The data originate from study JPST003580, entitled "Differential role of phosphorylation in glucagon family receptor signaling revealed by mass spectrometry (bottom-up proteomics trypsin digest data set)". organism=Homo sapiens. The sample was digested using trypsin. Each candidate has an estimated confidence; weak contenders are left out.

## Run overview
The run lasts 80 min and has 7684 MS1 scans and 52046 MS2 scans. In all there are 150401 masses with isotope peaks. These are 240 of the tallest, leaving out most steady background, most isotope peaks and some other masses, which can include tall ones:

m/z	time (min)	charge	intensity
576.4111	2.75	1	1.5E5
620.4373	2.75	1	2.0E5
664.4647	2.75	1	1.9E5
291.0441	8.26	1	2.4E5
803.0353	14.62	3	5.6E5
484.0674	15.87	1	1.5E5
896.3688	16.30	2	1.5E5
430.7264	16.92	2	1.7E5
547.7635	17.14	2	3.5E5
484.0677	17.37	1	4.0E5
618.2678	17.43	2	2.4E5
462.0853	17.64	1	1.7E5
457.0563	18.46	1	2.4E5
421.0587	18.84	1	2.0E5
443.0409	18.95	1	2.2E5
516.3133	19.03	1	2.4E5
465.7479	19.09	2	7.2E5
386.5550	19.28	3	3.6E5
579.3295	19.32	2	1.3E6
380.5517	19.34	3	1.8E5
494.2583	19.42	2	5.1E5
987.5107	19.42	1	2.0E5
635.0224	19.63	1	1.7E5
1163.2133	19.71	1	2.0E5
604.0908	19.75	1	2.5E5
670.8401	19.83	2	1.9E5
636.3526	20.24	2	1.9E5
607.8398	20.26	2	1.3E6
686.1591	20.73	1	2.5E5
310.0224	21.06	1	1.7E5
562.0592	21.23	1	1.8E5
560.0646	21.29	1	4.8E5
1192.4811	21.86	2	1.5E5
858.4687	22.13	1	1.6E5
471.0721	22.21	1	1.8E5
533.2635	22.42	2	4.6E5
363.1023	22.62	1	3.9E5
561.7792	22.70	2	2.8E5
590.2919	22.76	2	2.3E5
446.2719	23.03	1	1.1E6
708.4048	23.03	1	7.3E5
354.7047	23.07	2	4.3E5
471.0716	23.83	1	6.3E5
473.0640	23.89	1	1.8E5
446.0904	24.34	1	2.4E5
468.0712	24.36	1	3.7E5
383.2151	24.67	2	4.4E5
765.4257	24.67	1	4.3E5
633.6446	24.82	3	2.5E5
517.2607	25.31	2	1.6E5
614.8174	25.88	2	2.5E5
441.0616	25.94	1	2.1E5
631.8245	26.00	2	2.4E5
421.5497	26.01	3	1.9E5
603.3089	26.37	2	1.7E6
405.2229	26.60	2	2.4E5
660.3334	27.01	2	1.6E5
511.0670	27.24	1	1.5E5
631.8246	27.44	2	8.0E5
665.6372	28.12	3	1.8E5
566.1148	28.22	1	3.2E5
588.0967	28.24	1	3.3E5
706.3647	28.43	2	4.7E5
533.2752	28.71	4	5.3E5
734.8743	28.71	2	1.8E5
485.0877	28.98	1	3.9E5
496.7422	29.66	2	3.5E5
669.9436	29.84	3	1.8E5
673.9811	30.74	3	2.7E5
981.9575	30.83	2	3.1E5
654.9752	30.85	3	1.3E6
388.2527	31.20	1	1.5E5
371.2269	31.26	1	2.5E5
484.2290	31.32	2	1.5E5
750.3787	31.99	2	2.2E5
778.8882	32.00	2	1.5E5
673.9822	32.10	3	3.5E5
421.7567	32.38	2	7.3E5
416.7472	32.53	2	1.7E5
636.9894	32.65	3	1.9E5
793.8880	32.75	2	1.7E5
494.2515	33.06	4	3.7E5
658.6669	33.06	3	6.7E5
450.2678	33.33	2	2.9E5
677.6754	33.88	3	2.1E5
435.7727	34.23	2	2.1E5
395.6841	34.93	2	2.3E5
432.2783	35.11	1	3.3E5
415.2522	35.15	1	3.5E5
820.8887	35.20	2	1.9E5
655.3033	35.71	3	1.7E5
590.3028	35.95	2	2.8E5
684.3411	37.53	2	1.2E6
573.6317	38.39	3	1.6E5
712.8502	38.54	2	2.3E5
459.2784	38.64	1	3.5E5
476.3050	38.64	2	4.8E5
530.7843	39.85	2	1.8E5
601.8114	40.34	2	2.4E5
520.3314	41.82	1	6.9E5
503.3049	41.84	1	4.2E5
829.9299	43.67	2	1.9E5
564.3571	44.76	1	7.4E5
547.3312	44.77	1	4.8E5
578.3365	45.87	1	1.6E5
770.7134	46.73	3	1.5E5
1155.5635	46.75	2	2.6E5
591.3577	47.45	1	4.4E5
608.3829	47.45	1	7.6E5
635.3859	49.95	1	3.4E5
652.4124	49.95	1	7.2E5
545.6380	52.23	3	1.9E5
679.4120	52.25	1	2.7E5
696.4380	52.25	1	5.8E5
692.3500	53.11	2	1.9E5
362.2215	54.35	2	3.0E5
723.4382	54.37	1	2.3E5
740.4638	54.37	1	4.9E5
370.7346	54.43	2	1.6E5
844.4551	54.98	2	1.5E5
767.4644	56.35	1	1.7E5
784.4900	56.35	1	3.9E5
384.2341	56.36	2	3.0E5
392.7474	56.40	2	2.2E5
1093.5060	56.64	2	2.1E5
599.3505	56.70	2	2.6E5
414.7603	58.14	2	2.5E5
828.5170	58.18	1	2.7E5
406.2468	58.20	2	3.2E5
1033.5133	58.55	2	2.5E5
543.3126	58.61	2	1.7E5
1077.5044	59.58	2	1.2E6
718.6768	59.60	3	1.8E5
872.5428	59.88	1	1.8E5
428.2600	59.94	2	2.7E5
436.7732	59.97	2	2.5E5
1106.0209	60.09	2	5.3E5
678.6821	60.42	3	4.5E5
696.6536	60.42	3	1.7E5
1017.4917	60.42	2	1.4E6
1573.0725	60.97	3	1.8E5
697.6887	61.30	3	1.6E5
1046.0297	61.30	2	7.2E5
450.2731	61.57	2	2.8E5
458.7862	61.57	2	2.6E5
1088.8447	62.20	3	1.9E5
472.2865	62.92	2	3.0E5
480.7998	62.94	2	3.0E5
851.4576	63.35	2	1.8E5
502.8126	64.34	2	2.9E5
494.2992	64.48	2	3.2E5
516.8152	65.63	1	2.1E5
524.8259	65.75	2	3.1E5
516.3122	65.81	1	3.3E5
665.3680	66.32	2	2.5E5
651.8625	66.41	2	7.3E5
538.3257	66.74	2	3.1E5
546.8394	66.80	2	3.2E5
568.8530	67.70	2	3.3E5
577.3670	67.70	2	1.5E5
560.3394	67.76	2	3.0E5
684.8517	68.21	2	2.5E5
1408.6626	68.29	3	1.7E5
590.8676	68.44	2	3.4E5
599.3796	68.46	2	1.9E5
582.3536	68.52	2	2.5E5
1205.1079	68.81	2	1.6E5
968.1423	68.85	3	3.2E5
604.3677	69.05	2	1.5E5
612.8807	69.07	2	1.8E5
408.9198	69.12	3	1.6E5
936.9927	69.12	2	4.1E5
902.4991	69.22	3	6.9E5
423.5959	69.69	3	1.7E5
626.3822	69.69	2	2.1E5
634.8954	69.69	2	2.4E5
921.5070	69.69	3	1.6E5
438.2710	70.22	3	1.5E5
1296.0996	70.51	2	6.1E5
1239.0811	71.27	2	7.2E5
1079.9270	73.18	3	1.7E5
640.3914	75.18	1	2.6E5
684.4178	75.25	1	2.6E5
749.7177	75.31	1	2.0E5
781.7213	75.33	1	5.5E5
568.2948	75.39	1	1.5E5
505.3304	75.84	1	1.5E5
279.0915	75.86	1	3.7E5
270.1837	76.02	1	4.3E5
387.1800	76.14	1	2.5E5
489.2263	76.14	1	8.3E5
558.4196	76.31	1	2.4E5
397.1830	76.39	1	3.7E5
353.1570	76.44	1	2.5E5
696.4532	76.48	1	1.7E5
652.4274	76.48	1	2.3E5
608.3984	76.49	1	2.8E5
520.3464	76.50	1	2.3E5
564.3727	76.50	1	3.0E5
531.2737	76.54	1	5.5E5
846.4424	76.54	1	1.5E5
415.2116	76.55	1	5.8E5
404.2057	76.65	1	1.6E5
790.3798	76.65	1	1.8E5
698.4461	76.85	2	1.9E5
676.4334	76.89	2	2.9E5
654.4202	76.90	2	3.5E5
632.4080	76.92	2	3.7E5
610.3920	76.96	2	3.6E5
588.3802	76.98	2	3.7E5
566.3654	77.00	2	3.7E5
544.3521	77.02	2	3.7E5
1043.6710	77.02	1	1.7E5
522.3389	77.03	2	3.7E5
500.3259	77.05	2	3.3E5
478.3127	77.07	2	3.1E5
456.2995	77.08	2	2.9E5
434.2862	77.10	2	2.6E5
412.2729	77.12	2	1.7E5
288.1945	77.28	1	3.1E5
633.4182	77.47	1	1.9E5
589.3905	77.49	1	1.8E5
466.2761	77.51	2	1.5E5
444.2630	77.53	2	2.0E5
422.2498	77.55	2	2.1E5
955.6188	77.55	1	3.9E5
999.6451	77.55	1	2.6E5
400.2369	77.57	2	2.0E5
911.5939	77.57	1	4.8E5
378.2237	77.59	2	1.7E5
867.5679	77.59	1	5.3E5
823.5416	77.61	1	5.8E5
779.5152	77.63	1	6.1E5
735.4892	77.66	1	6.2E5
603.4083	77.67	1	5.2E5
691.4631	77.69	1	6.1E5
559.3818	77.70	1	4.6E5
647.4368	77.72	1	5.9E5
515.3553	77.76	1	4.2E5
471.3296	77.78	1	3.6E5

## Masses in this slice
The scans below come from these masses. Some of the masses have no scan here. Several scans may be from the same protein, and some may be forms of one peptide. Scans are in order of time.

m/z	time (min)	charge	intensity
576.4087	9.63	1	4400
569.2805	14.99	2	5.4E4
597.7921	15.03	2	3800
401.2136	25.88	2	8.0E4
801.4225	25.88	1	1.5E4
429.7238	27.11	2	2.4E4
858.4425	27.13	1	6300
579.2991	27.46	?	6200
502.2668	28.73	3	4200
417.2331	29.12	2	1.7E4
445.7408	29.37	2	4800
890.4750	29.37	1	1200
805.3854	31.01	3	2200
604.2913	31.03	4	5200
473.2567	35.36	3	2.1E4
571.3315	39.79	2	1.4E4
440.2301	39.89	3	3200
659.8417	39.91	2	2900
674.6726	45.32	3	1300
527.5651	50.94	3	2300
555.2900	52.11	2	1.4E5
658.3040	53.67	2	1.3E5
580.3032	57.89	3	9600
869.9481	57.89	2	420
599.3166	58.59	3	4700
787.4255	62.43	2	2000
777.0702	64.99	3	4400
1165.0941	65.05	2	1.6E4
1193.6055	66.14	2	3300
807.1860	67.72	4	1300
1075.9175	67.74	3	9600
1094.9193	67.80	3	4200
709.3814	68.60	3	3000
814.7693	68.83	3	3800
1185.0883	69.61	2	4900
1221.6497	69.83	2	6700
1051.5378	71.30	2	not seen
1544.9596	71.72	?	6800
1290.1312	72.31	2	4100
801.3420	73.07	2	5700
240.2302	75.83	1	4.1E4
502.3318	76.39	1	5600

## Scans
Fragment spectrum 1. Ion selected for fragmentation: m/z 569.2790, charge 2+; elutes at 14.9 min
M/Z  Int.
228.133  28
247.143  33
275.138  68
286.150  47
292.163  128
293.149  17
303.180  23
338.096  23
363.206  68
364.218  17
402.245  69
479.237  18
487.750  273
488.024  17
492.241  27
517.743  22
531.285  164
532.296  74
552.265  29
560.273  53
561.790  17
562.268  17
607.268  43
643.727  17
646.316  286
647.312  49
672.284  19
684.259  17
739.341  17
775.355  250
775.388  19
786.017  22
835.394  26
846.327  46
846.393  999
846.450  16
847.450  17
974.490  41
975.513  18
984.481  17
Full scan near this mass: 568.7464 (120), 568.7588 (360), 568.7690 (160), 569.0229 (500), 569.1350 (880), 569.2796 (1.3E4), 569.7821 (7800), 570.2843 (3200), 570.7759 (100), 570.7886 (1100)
Fragment matches: y2 (303.180), y3 (402.245), y4 (531.285), y5 (646.316), y6 (775.355), y7 (846.393), y8 (974.490), y8++ (487.750), b2 (292.163), b3 (363.206), b4 (492.241), b5 (607.268), b7 (835.394), y2-NH3 (286.150), y8-NH3++ (479.237), b2-NH3 (275.138), prec-H2O++ (560.273), internal VQ (228.133)
Call: YKAEDEVQR (prob. 0.99)

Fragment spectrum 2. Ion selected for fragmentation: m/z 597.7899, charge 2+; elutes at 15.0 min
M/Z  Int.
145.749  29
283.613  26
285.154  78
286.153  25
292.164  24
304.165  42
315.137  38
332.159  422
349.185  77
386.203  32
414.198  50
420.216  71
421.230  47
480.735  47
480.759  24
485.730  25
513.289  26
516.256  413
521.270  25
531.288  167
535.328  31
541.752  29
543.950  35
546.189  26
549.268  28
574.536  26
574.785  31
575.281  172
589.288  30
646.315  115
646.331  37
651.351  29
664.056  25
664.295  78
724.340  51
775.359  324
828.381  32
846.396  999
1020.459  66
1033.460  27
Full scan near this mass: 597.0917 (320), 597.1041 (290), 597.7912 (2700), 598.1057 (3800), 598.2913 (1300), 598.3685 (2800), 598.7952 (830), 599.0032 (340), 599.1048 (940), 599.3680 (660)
Compared with scan 1, the neutral mass is about 57.02 Da heavier. Recurring here: scan 1's y4, y5, y6 and y7. Shifted by that mass, divided by the ion's charge: that scan's b2 to 349.185, b4 to 549.268, b5 to 664.295, y8++ to 516.256.
Fragment matches: y4 (531.288), y5 (646.315), y6 (775.359), y7 (846.396), y8++ (516.256), b2 (349.185), b3 (420.216), b4 (549.268), b5 (664.295), b8 (1020.459), y2-NH3 (286.153), y7-H2O (828.381), b2-NH3 (332.159), a4 (521.270), prec-NH3++ (589.288), internal K(cam)AE (386.203)
Call: YK(cam)AEDEVQR (prob. 0.55); (cam)-YKAEDEVQR (prob. 0.35)
Too few site-determining ions to place the modification firmly.

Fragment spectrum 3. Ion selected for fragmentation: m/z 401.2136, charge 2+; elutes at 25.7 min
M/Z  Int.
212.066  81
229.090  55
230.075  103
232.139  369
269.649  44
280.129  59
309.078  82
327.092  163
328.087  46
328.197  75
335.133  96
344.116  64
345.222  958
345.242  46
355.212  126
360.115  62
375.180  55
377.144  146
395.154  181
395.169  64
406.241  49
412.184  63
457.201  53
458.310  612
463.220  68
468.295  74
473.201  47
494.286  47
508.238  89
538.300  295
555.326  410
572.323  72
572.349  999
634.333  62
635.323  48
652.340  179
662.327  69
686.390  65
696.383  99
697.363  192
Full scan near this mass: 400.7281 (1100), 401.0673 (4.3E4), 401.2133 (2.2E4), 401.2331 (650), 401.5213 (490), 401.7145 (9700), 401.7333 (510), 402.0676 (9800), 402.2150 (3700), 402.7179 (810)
Fragment matches: y2 (232.139), y3 (345.222), y4 (458.310), y5 (572.349), y6 (686.390), b2 (230.075), b3 (344.116), b4 (457.201), y3-NH3 (328.197), y5-NH3 (555.326), b2-H2O (212.066), b3-NH3 (327.092), internal NN (229.090)
Call: DNNLLGR (prob. 0.99)

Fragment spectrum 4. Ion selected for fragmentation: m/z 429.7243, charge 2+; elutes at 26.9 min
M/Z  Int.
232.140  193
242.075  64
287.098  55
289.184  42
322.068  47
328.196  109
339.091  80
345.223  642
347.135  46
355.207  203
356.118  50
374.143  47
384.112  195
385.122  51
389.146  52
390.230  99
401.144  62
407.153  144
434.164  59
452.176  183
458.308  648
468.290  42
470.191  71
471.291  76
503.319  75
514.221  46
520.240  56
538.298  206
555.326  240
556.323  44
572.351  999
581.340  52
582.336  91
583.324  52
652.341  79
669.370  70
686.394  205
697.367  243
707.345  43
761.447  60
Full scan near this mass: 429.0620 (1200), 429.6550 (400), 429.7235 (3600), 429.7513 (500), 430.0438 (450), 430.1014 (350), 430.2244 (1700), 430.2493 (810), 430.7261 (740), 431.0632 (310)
Relative to scan 3, this peptide measures about 57.02 Da heavier. Shared peaks include scan 3's y2, y3, y4, y5 and y6. Moved by the same mass: that scan's b2 to 287.098, b3 to 401.144, b4 to 514.221.
Fragment matches: y2 (232.140), y3 (345.223), y4 (458.308), y5 (572.351), y6 (686.394), b2 (287.098), b3 (401.144), b4 (514.221), y3-NH3 (328.196), y5-NH3 (555.326), y6-NH3 (669.370), b3-NH3 (384.112)
Call: (cam)-DNNLLGR (prob. 0.85); D(cam)NNLLGR (prob. 0.05)
Too few site-determining ions to place the modification firmly.

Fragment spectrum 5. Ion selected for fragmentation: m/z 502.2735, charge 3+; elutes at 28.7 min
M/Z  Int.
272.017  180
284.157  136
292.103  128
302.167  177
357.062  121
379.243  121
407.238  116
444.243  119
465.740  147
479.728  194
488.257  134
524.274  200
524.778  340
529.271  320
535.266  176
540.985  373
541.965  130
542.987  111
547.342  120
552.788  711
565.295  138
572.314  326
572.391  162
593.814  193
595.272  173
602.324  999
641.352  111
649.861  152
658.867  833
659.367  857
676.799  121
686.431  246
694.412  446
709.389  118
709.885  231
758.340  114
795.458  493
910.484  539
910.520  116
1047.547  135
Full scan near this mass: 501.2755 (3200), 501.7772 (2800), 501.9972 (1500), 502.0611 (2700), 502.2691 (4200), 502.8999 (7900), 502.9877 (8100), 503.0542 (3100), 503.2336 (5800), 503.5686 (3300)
Fragment matches: y10++ (602.324), y11++ (658.867), y12++ (709.389), b3 (302.167), y10-NH3++ (593.814), y11-H2O++ (649.861), b3-H2O (284.157), internal SRE(cam)V (529.271), y11++ isotope (659.367)
Call: STITSRE(cam)VQTAVR (prob. 0.35)

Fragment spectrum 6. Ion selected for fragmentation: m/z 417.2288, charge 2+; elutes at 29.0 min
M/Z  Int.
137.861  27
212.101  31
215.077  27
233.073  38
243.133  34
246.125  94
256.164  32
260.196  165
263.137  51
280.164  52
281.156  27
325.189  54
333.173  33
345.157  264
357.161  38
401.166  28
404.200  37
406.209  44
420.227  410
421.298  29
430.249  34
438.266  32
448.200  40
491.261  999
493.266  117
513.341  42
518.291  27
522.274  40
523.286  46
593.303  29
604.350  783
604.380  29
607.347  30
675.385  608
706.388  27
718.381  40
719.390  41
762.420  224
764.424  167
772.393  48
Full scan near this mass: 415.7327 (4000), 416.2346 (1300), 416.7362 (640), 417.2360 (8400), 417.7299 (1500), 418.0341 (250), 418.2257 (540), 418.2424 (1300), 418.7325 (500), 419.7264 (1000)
Fragment matches: y2 (260.196), y3 (420.227), y4 (491.261), y5 (604.350), y6 (675.385), y7 (762.420), b3-H2O (212.101), b4-H2O (325.189), internal ALA (256.164), internal LAC(cam) (345.157)
Call: ASALAC(cam)LK (prob. 0.99)

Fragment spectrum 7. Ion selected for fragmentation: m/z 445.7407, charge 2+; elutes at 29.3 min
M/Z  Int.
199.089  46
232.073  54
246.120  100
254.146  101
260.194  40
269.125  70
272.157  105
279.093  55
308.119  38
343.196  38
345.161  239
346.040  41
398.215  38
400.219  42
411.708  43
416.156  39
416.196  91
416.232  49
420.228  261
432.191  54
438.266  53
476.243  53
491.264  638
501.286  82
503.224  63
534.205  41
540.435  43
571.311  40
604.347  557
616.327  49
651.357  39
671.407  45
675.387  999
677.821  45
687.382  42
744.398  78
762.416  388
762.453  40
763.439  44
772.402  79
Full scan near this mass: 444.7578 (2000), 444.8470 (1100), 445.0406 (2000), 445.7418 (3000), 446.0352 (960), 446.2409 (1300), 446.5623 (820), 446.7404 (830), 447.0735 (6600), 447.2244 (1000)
Against scan 6, this peptide measures about 57.02 Da heavier. Recurring here: that scan's y2, y3, y4, y5, y6 and y7.
Fragment matches: y2 (260.194), y3 (420.228), y4 (491.264), y5 (604.347), y6 (675.387), y7 (762.416), b4 (400.219), b3-H2O (269.125), internal AC(cam) (232.073), internal SALA (343.196), internal LAC(cam) (345.161), internal ALAC(cam) (416.196)
Call: (cam)-ASALAC(cam)LK (prob. 0.85)

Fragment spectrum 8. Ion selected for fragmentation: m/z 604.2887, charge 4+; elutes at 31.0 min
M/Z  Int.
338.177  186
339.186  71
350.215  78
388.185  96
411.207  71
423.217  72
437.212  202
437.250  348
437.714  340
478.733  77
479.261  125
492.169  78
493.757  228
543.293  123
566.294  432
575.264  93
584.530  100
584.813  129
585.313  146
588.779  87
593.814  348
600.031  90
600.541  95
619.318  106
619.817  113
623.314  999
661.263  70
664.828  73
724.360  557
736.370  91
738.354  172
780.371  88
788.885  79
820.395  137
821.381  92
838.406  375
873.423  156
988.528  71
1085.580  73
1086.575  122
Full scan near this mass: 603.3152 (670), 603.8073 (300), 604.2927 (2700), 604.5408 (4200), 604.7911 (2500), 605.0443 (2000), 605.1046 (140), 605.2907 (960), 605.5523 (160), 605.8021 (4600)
Fragment matches: y2 (338.177), y3 (437.250), y4 (566.294), y5 (623.314), y6 (724.360), y7 (838.406), b3 (350.215), b4 (479.261), b7 (736.370), b8 (873.423), b8++ (437.212), b9++ (493.757), b10 (1085.580), b10++ (543.293), b11++ (593.814), b13++ (738.354), b14++ (788.885), y7-H2O (820.395), y7-NH3 (821.381), b11-H2O++ (584.813), b12-H2O++ (664.828), prec-NH3++++ (600.031), b11-H2O++ isotope (585.313)
Call: VLHEAEGHIVTC(cam)ETNTGEVYR (prob. 0.99)

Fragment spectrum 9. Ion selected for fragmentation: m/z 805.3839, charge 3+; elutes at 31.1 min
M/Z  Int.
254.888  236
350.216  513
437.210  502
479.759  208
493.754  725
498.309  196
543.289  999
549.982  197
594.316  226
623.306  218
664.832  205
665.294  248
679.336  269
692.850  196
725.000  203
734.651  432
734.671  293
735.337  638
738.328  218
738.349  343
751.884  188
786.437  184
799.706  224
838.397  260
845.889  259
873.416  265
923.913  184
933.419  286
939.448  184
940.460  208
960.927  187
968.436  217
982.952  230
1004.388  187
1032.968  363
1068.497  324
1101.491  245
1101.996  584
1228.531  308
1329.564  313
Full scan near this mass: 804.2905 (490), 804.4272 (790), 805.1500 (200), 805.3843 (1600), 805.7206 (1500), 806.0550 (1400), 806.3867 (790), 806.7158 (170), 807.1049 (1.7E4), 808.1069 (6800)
The same neutral mass as scan 8, in a different charge state and at about the same time. The peaks in common include that scan's b3, b8, b8++, b9++, b10++, b13++, y5 and y7.
Fragment matches: y5 (623.306), y7 (838.397), y8 (939.448), y9 (1068.497), y10 (1228.531), y11 (1329.564), y11++ (665.294), y17++ (968.436), y18++ (1032.968), y19++ (1101.491), b3 (350.216), b6 (679.336), b8 (873.416), b8++ (437.210), b9++ (493.754), b10++ (543.289), b13++ (738.349), b15++ (845.889), y16-H2O++ (923.913), b12-H2O++ (664.832), prec-NH3+++ (799.706), y8 isotope (940.460), y19++ isotope (1101.996)
Call: VLHEAEGHIVTC(cam)ETNTGEVYR (prob. 0.99)

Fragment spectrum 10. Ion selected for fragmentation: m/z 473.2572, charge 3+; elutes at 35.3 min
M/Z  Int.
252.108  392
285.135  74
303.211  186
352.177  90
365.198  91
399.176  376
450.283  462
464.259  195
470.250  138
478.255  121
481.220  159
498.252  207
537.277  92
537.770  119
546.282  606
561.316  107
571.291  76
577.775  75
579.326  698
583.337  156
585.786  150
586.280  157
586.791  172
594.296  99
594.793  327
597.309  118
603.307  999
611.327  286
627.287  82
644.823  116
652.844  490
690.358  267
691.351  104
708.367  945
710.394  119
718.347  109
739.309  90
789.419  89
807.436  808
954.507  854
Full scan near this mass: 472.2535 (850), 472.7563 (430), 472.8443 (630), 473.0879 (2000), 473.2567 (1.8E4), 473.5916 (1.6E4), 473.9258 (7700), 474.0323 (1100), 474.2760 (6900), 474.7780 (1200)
Fragment matches: y2 (303.211), y3 (450.283), y4 (579.326), y5 (708.367), y6 (807.436), y7 (954.507), y8++ (546.282), y9++ (603.307), y10++ (652.844), b4 (464.259), b5 (611.327), b6 (710.394), y4-H2O (561.316), y5-H2O (690.358), y5-NH3 (691.351), y6-H2O (789.419), y8-H2O++ (537.277), y8-NH3++ (537.770), y9-NH3++ (594.793), b5-NH3 (594.296), a5 (583.337), internal NH (252.108), internal HF (285.135), internal NHF (399.176)
Call: LVNHFVEEFKR (prob. 0.99)

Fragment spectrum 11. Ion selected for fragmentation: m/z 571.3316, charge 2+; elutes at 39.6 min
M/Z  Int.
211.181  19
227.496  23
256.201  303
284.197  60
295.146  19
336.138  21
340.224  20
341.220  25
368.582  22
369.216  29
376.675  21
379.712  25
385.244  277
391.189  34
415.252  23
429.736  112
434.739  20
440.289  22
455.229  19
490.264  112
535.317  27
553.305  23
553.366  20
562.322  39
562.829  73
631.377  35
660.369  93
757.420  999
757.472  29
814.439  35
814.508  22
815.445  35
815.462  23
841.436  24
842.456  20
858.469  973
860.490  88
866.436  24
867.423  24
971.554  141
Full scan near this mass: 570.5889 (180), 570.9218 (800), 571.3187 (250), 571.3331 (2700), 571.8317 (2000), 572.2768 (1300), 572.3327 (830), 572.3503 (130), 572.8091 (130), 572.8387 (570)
Fragment matches: y3 (391.189), y4 (490.264), y6 (660.369), y7 (757.420), y8 (858.469), y8++ (429.736), y9 (971.554), b2 (284.197), b3 (385.244), y8-NH3 (841.436), b5-H2O (535.317), a2 (256.201), prec-H2O++ (562.322), internal TPAV (369.216)
Call: (cam)-LITPAVVSER (prob. 0.85)

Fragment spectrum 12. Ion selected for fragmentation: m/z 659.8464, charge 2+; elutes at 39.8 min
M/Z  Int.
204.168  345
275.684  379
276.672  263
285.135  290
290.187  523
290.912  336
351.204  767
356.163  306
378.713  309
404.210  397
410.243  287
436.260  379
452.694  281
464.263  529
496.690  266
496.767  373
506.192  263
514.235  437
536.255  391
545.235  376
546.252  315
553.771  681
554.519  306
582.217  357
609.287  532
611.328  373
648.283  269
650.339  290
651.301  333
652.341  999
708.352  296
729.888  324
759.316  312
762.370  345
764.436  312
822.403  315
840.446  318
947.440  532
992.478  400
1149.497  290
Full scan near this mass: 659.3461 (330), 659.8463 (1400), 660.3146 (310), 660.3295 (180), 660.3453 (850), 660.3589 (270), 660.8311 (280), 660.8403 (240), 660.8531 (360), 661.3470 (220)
Fragment matches: y4 (609.287), y5 (708.352), y7 (992.478), y8++ (553.771), b4 (464.263), b5 (611.328), b7-NH3 (822.403)
Call: LVNHFVEE(cam)FK (prob. 0.25); LVNHFVE(cam)EFK (prob. 0.20); LVNHFVEEFK(cam) (prob. 0.20)
Too few site-determining ions to place the modification firmly.

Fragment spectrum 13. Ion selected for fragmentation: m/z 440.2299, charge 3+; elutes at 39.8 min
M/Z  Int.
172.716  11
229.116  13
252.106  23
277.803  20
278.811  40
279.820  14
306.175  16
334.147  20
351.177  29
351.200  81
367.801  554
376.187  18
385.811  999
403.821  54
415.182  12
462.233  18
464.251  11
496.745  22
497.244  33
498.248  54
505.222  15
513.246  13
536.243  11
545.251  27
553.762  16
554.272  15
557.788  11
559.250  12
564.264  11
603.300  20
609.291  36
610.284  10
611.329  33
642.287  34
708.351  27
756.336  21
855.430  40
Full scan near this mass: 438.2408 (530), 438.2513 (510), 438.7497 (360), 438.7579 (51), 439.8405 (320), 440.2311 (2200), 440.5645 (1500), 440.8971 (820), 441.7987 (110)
Fragment matches: y4 (609.291), y5 (708.351), y6 (855.430), y7++ (496.745), y8++ (553.762), y9++ (603.300), b5 (611.329), b8++ (513.246), y3-H2O (462.233), y8-NH3++ (545.251)
Call: LVNHFVEE(cam)FK (prob. 0.15); LVNHFVEEFK(cam) (prob. 0.15)
Too few site-determining ions to place the modification firmly.

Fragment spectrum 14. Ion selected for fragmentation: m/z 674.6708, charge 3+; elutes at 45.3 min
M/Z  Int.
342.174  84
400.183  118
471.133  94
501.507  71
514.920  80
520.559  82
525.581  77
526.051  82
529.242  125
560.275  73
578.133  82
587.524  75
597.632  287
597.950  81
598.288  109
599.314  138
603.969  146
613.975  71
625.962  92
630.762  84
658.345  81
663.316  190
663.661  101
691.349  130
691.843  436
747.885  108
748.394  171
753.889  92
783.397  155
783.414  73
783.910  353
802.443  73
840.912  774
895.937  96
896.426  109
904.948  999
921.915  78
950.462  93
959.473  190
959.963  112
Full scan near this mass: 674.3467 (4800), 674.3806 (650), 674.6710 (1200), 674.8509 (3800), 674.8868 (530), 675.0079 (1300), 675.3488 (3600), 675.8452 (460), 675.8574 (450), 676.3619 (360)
Fragment matches: y12++ (691.349), y13++ (747.885), y14++ (783.397), y15++ (840.912), y16++ (904.948), b3 (342.174), y16-H2O++ (895.937), y16-NH3++ (896.426)
Call: NVQDAIADAEQRGEH(cam)ALK (prob. 0.20); NVQDAIAD(cam)AEQRGEHALK (prob. 0.05); NVQDAIADAEQRGE(cam)HALK (prob. 0.05); NVQDAIADAE(cam)QRGEHALK (prob. 0.05)
Too few site-determining ions to place the modification firmly.

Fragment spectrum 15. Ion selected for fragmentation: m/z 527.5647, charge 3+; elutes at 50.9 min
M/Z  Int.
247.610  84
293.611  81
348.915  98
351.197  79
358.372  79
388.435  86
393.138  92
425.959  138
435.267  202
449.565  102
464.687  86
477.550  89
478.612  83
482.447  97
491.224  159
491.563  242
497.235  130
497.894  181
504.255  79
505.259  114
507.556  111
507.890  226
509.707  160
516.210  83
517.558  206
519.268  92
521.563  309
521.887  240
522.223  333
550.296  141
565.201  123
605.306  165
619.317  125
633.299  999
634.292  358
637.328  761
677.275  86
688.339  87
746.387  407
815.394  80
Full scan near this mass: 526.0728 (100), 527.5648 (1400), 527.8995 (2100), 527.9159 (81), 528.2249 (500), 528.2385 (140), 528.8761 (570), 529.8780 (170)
Fragment matches: y3 (435.267), y4 (550.296), y5 (637.328), y10++ (677.275), b4 (504.255), y5-H2O (619.317), b9-NH3++ (565.201), prec-H2O+++ (521.563), prec-NH3+++ (521.887), prec-NH3+++ isotope (522.223)
Call: ARFEELC(cam)SDLFR plus a calcium ion in place of two protons (+37.947 Da), site not determined (prob. 0.40)

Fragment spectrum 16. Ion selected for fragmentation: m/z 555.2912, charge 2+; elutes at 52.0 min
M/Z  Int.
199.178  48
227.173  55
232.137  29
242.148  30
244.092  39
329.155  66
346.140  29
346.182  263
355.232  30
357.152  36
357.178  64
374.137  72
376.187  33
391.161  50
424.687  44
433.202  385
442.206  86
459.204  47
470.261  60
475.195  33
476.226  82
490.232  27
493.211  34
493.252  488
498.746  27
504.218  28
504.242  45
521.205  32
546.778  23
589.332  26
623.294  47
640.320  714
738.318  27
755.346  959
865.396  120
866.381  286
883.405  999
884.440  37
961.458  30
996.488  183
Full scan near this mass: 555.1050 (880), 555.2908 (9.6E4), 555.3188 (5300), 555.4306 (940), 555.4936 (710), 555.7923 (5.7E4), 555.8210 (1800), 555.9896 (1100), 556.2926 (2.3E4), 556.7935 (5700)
Fragment matches: y2 (232.137), y3 (346.182), y4 (493.252), y5 (640.320), y6 (755.346), y7 (883.405), y7++ (442.206), y8 (996.488), y8++ (498.746), b2 (227.173), b3 (355.232), b4 (470.261), y3-NH3 (329.155), y4-NH3 (476.226), y5-NH3 (623.294), y6-NH3 (738.318), y7-H2O (865.396), y7-NH3 (866.381), y7-H2O++ (433.202), y8-NH3++ (490.232), a2 (199.178), prec-NH3++ (546.778), internal LQ (242.148), internal QD (244.092), internal LQD (357.178), internal QDF (391.161), internal LQDF (504.242)
Call: LLQDFFNGR (prob. 0.99)

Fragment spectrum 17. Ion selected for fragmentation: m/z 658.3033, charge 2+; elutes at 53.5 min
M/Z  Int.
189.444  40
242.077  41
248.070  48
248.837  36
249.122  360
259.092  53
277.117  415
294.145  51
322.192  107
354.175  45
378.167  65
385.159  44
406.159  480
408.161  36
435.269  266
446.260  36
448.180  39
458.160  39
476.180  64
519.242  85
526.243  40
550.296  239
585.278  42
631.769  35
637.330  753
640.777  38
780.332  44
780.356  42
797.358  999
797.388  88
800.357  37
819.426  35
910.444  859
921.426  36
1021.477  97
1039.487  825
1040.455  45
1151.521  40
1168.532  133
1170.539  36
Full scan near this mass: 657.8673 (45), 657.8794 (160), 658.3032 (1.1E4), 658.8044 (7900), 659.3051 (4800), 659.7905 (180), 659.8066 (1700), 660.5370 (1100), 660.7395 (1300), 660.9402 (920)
Fragment matches: y3 (435.269), y4 (550.296), y5 (637.330), y6 (797.358), y7 (910.444), y8 (1039.487), y9 (1168.532), b2 (277.117), b3 (406.159), b4 (519.242), y6-NH3 (780.332), y8-H2O (1021.477), a2 (249.122), a3 (378.167), internal C(cam)S (248.070), internal EE (259.092), internal LC(cam)SD (476.180)
Call: FEELC(cam)SDLFR (prob. 0.99)

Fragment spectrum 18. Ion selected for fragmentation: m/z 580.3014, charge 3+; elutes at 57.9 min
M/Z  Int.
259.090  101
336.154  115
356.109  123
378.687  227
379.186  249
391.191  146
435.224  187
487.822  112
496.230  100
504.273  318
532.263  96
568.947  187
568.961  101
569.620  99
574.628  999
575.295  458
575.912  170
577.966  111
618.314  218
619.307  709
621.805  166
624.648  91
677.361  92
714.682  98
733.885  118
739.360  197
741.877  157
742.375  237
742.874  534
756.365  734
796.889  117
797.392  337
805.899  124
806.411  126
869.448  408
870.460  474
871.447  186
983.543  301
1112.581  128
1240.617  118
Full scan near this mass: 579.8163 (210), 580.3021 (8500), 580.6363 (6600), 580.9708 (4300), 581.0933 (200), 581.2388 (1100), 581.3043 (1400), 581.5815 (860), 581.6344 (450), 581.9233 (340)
Fragment matches: y3 (391.191), y4 (504.273), y5 (619.307), y6 (756.365), y6++ (378.687), y7 (869.448), y7++ (435.224), y10 (1240.617), y11++ (677.361), y12++ (741.877), y13++ (805.899), b6++ (379.186), b7 (870.460), b8 (983.543), b10++ (618.314), y13-H2O++ (796.889), y13-NH3++ (797.392), b6-H2O (739.360), prec-NH3+++ (574.628), internal EE (259.090), y12++ isotope (742.375)
Call: KQELEEILHDLESR (prob. 0.99)

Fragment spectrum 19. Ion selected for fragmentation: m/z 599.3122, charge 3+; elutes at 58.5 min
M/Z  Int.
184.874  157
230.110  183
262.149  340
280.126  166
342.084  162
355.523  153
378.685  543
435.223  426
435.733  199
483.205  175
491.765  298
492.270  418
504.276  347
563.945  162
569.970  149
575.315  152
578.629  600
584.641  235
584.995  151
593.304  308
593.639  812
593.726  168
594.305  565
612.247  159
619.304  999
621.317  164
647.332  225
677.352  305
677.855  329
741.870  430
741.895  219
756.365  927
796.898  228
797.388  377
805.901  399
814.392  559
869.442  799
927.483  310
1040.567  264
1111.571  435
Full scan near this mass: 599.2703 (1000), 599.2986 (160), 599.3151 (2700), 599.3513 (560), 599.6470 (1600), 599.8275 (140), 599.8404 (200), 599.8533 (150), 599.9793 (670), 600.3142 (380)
Fragment matches: y2 (262.149), y4 (504.276), y5 (619.304), y6 (756.365), y6++ (378.685), y7 (869.442), y7++ (435.223), y8++ (491.765), y9 (1111.571), y11++ (677.352), y12++ (741.870), y13++ (805.901), b6 (814.392), b7 (927.483), b8 (1040.567), y13-H2O++ (796.898), y13-NH3++ (797.388), prec-H2O+++ (593.304), prec-NH3+++ (593.639), y11++ isotope (677.855)
Call: (cam)-KQELEEILHDLESR (prob. 0.50); K(cam)QELEEILHDLESR (prob. 0.40)
Too few site-determining ions to place the modification firmly.

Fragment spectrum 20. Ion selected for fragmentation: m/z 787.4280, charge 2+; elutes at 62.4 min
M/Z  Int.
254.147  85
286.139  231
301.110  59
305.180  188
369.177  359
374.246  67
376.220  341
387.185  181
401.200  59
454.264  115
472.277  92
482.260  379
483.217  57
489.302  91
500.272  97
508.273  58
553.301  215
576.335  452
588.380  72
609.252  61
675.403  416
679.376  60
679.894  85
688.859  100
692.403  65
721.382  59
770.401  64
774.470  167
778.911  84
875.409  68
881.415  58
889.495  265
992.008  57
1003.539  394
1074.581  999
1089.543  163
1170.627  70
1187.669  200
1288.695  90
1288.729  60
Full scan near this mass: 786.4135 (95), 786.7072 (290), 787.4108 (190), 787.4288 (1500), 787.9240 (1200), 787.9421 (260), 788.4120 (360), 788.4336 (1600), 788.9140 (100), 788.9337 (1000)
Fragment matches: no assignments
Call: unknown

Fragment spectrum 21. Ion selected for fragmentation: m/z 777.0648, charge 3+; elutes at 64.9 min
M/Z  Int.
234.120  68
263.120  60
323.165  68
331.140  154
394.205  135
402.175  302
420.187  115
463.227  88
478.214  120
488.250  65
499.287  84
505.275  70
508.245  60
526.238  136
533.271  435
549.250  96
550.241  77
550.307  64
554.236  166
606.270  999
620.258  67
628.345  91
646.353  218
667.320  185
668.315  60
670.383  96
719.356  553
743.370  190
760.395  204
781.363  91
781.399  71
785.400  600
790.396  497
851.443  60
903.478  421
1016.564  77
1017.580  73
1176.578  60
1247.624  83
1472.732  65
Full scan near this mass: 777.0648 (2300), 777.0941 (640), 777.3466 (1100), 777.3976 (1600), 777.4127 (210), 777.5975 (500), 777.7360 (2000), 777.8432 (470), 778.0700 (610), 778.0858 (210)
Fragment matches: y4 (478.214), y5 (549.250), y6 (606.270), y7 (719.356), y8 (790.396), y9 (903.478), y10 (1016.564), y11 (1176.578), y12 (1247.624), y14 (1472.732), y15++ (785.400), b4 (420.187), b5 (533.271), b6 (646.353), b7 (760.395), b3-H2O (331.140), b4-H2O (402.175), b6-H2O (628.345), b7-NH3 (743.370), a2 (234.120), a5 (505.275), internal PPQA (394.205), internal PPQAC(cam) (554.236), internal PPQAC(cam)I (667.320)
Call: NFSAIINPPQAC(cam)ILAIGASEDK (prob. 0.99)

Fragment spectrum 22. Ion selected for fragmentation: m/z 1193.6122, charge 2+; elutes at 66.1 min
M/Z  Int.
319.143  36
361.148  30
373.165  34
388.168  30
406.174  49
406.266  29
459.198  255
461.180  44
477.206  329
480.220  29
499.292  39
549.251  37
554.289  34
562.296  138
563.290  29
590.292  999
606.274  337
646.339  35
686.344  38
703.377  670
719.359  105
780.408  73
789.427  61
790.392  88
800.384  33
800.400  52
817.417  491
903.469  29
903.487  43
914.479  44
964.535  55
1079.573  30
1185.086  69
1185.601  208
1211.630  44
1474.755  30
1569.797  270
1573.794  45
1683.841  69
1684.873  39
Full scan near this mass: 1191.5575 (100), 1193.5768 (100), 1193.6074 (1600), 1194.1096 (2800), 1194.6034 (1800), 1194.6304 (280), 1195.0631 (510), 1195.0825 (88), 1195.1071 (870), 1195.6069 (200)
Compared with scan 21, the neutral mass is about 57.04 Da heavier. Recurring here: that scan's y5, y6, y7, y8 and y9. Moved by the same mass: that scan's b6 to 703.377, b7 to 817.417.
Fragment matches: y5 (549.251), y6 (606.274), y7 (719.359), y8 (790.392), y9 (903.469), y15 (1569.797), y16 (1683.841), b2 (319.143), b3 (406.174), b4 (477.206), b5 (590.292), b6 (703.377), b7 (817.417), b8 (914.479), y3-H2O (373.165), y4-NH3 (461.180), b3-H2O (388.168), b4-H2O (459.198), b6-NH3 (686.344), b7-NH3 (800.400), a5 (562.296), a7 (789.427), prec-NH3++ (1185.086)
Call: (cam)-NFSAIINPPQAC(cam)ILAIGASEDK (prob. 0.75)

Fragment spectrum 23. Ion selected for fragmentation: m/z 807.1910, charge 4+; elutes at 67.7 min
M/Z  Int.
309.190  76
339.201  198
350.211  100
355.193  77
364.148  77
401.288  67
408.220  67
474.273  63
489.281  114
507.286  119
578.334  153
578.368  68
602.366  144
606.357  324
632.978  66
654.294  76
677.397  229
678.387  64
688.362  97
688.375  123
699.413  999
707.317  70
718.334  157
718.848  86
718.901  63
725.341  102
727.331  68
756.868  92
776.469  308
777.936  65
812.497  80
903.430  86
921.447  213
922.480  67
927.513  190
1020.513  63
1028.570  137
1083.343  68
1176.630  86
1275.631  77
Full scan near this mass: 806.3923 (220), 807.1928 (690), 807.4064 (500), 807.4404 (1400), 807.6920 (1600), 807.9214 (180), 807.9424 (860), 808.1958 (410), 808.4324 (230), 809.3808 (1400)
Fragment matches: y4 (489.281), y5 (602.366), y6 (699.413), y6++ (350.211), y7 (812.497), y8 (927.513), y9 (1028.570), b4 (339.201), b6 (507.286), b7 (578.334), b8 (677.397), b9 (776.469), internal FTD (364.148), internal PAPAA (408.220)
Call: VAPAPAAVVPPTGPGM(ox)APVPTGVFTDIPISNIR (prob. 0.85)

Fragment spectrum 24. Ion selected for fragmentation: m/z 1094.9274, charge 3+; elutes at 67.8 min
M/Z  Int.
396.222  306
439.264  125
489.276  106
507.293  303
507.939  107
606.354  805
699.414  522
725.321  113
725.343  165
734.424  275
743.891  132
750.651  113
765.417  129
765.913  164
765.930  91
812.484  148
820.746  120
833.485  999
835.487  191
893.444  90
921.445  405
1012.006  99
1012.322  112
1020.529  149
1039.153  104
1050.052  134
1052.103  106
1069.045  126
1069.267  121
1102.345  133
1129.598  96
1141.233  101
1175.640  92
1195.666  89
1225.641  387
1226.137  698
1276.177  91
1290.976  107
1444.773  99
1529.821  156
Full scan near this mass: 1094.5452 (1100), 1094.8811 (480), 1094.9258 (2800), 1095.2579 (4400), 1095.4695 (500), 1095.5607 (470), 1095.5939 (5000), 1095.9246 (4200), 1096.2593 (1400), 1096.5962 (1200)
Fragment matches: y4 (489.276), y6 (699.414), y10 (1175.640), y14 (1529.821), y14++ (765.417), y24++ (1225.641), b4 (396.222), b8 (734.424), b9 (833.485), y21-H2O++ (1069.045), internal PAPAAV (507.293), y14++ isotope (765.913), y24++ isotope (1226.137)
Call: (cam)-VAPAPAAVVPPTGPGM(ox)APVPTGVFTDIPISNIR (prob. 0.30)

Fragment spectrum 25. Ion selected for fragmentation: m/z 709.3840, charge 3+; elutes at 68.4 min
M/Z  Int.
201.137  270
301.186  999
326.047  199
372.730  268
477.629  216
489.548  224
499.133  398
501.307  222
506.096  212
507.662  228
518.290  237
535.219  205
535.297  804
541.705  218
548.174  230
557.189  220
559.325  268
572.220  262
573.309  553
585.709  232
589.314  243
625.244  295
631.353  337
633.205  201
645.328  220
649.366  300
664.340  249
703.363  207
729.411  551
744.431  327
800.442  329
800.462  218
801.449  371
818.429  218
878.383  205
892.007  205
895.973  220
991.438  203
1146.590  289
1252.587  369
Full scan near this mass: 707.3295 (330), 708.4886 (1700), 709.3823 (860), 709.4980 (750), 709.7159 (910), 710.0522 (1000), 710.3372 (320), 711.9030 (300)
Fragment matches: y3 (301.186), y5 (501.307), y7 (729.411), y8 (800.442), y11 (1252.587), b4 (535.297), b5-NH3 (631.353), b6-NH3 (744.431), b9-NH3 (1146.590), b9-H2O++ (573.309)
Call: QVIH(cam)LILEC(cam)YADLSLPGK (prob. 0.25); (cam)-QVIHLILEC(cam)YADLSLPGK (prob. 0.05)
Too few site-determining ions to place the modification firmly.

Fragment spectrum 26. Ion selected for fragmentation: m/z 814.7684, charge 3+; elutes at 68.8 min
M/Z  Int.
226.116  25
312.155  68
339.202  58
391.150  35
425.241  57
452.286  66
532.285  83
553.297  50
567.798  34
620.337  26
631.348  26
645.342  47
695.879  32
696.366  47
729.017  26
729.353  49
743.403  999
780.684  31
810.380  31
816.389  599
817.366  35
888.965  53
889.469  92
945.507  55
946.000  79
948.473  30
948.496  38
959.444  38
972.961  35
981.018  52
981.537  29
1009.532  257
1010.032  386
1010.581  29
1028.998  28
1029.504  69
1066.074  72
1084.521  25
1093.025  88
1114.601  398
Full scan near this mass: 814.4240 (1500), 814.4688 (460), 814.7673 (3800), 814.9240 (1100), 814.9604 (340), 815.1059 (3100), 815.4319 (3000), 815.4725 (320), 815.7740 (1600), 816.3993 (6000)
Fragment matches: no assignments
Call: unknown

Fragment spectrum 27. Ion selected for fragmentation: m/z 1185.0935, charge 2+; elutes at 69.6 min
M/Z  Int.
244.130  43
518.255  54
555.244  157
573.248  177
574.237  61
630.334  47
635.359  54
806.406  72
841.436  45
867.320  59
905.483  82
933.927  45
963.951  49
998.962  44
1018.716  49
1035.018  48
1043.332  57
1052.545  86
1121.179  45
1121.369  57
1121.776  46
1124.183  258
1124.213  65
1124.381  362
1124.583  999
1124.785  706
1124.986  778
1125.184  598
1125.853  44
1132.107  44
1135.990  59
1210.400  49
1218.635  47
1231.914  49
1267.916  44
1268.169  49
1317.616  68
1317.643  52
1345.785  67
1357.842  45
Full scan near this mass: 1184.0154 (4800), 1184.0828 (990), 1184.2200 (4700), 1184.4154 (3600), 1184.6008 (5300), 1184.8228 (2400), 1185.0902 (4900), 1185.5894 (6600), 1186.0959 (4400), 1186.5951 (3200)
Fragment matches: y5 (635.359), y7 (806.406), y8 (905.483), y9 (1052.545), b5 (573.248), b12 (1317.643), y2-NH3 (244.130), y15-H2O++ (841.436), b5-H2O (555.244)
Call: (cam)-VEGTEPTTAFNLFVGNLNFNK (prob. 0.35)

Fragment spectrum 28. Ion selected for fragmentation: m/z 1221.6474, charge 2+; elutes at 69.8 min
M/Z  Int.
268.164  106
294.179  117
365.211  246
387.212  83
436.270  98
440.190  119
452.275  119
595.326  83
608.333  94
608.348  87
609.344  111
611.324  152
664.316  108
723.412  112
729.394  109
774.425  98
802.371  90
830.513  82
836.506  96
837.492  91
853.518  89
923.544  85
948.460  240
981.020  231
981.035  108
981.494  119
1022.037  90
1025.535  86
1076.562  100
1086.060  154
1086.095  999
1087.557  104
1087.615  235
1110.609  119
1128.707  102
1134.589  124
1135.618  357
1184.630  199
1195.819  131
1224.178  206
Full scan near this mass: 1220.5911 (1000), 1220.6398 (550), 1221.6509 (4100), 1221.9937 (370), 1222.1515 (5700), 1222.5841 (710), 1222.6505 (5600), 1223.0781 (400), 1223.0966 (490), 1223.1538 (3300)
Fragment matches: y2 (294.179), y3 (365.211), y8 (948.460), y9 (1076.562), y18++ (981.020), y20++ (1086.095), y21++ (1135.618), b7 (723.412), internal PIG (268.164)
Call: (cam)-DVPIGAIIC(cam)ITVGKPEDIEAFK (prob. 0.30); D(cam)VPIGAIIC(cam)ITVGKPEDIEAFK (prob. 0.10)
Too few site-determining ions to place the modification firmly.

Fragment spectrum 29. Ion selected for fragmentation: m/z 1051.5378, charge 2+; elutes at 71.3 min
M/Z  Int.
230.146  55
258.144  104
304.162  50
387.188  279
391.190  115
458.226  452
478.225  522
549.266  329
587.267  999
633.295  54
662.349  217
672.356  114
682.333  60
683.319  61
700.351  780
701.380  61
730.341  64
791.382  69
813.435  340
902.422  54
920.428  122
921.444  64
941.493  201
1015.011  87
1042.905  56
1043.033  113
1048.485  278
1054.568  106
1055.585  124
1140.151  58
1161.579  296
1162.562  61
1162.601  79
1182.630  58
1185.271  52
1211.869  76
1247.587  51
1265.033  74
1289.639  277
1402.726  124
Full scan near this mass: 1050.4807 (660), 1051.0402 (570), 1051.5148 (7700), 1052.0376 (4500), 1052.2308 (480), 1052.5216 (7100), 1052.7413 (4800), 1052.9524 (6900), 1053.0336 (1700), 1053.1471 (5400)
Fragment matches: y2 (304.162), y3 (391.190), y4 (478.225), y5 (549.266), y6 (662.349), y7 (791.382), y8 (920.428), y9 (1048.485), y10 (1161.579), y11 (1289.639), y12 (1402.726), b2 (258.144), b3 (387.188), b4 (458.226), b5 (587.267), b6 (700.351), b7 (813.435), b8 (941.493), b9 (1054.568), b10 (1182.630), y8-H2O (902.422), b6-H2O (682.333), a2 (230.146), a6 (672.356), prec-NH3++ (1043.033)
Call: (cam)-SLEAEILQLQEELASSER (prob. 0.75)

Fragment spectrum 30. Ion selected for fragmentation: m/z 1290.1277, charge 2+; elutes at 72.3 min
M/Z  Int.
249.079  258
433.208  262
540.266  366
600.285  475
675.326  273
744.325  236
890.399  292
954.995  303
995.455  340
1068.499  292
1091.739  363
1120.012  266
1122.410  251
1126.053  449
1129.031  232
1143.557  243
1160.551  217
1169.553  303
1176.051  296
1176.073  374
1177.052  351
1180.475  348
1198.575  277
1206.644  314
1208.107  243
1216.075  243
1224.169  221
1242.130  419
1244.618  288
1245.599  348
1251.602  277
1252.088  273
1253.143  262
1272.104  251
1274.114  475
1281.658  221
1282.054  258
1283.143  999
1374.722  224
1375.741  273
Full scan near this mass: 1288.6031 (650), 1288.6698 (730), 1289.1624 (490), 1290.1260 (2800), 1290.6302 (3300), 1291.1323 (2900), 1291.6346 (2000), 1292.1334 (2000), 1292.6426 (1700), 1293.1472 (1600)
Fragment matches: y7 (890.399), b13 (1374.722), b21++ (1126.053), b12-NH3 (1244.618)
Call: RTLSSSTQASLEIDSLFEGIDFY (prob. 0.60)

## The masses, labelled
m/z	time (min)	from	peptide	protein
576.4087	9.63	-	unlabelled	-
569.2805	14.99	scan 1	YKAEDEVQR	HSPA1A (or a close relative)
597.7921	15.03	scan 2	YK(cam)AEDEVQR (site uncertain)	HSPA1A (or a close relative)
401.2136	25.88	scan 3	DNNLLGR	HSPA1A (or a close relative)
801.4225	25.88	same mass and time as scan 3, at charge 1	DNNLLGR	HSPA1A (or a close relative)
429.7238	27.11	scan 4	(cam)-DNNLLGR (site uncertain)	HSPA1A (or a close relative)
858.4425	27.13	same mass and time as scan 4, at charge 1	(cam)-DNNLLGR (site uncertain)	HSPA1A (or a close relative)
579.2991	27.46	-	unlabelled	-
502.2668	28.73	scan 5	STITSRE(cam)VQTAVR (only a guess)	H2BC26, if the peptide is right
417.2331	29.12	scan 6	ASALAC(cam)LK	DLAT
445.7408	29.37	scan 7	(cam)-ASALAC(cam)LK	DLAT
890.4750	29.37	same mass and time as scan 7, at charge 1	(cam)-ASALAC(cam)LK	DLAT
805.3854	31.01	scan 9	VLHEAEGHIVTC(cam)ETNTGEVYR	SNRPD3
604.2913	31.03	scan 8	VLHEAEGHIVTC(cam)ETNTGEVYR	SNRPD3
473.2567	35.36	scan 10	LVNHFVEEFKR	HSPA1A
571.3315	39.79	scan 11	(cam)-LITPAVVSER	RPS25
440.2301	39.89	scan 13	LVNHFVEE(cam)FK (only a guess)	HSPA1A, if the peptide is right
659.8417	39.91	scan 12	LVNHFVEE(cam)FK (only a guess)	HSPA1A, if the peptide is right
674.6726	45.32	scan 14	NVQDAIADAEQRGEH(cam)ALK (only a guess)	KRT2 (or a close relative), a contaminant, if the peptide is right
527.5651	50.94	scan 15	ARFEELC(cam)SDLFR, carrying a calcium ion in place of two protons (+37.947 Da) at an undetermined site (only a guess)	HSPA1A (or a close relative), if the peptide is right
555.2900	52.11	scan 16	LLQDFFNGR	HSPA1A
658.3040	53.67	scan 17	FEELC(cam)SDLFR	HSPA1A (or a close relative)
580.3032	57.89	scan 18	KQELEEILHDLESR	MYH10
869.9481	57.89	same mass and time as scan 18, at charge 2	KQELEEILHDLESR	MYH10
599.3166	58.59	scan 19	(cam)-KQELEEILHDLESR (site uncertain)	MYH10
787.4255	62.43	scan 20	unlabelled	-
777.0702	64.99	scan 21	NFSAIINPPQAC(cam)ILAIGASEDK	DLAT
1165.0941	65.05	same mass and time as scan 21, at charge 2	NFSAIINPPQAC(cam)ILAIGASEDK	DLAT
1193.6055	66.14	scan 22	(cam)-NFSAIINPPQAC(cam)ILAIGASEDK (uncertain)	DLAT, if the peptide is right
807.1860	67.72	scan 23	VAPAPAAVVPPTGPGM(ox)APVPTGVFTDIPISNIR	DLAT
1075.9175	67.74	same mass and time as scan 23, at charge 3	VAPAPAAVVPPTGPGM(ox)APVPTGVFTDIPISNIR	DLAT
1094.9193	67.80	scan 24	(cam)-VAPAPAAVVPPTGPGM(ox)APVPTGVFTDIPISNIR (only a guess)	DLAT, if the peptide is right
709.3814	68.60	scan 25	QVIH(cam)LILEC(cam)YADLSLPGK (only a guess)	GEMIN4, if the peptide is right
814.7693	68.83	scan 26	unlabelled	-
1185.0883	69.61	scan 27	(cam)-VEGTEPTTAFNLFVGNLNFNK (only a guess)	NCL, if the peptide is right
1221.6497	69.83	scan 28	(cam)-DVPIGAIIC(cam)ITVGKPEDIEAFK (only a guess)	DLAT, if the peptide is right
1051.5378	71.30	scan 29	(cam)-SLEAEILQLQEELASSER (uncertain)	MYH10, if the peptide is right
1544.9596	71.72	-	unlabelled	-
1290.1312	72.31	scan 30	RTLSSSTQASLEIDSLFEGIDFY (uncertain)	HSPA1A, if the peptide is right
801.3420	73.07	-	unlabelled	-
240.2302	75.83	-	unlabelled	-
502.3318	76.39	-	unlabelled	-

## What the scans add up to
- Scans 1, 2, 3, 4, 10, 16 and 17: 5 peptides of Heat shock 70 kDa protein 1A (HSPA1A, P0DMV8). These scans cover residues 237-247, 302-311, 349-357, 452-458 and 525-533 of its 641 residues. 3 of the peptides could also come from a close relative. Scans 12, 13, 15 and 30 may belong here too.
- Scans 6, 7, 21 and 23: 3 peptides of Dihydrolipoyllysine-residue acetyltransferase component of pyruvate dehydrogenase complex, mitochondrial (DLAT, P10515). These scans cover residues 397-429, 483-490 and 575-596 of its 647 residues. Scans 22, 24 and 28 may belong here too.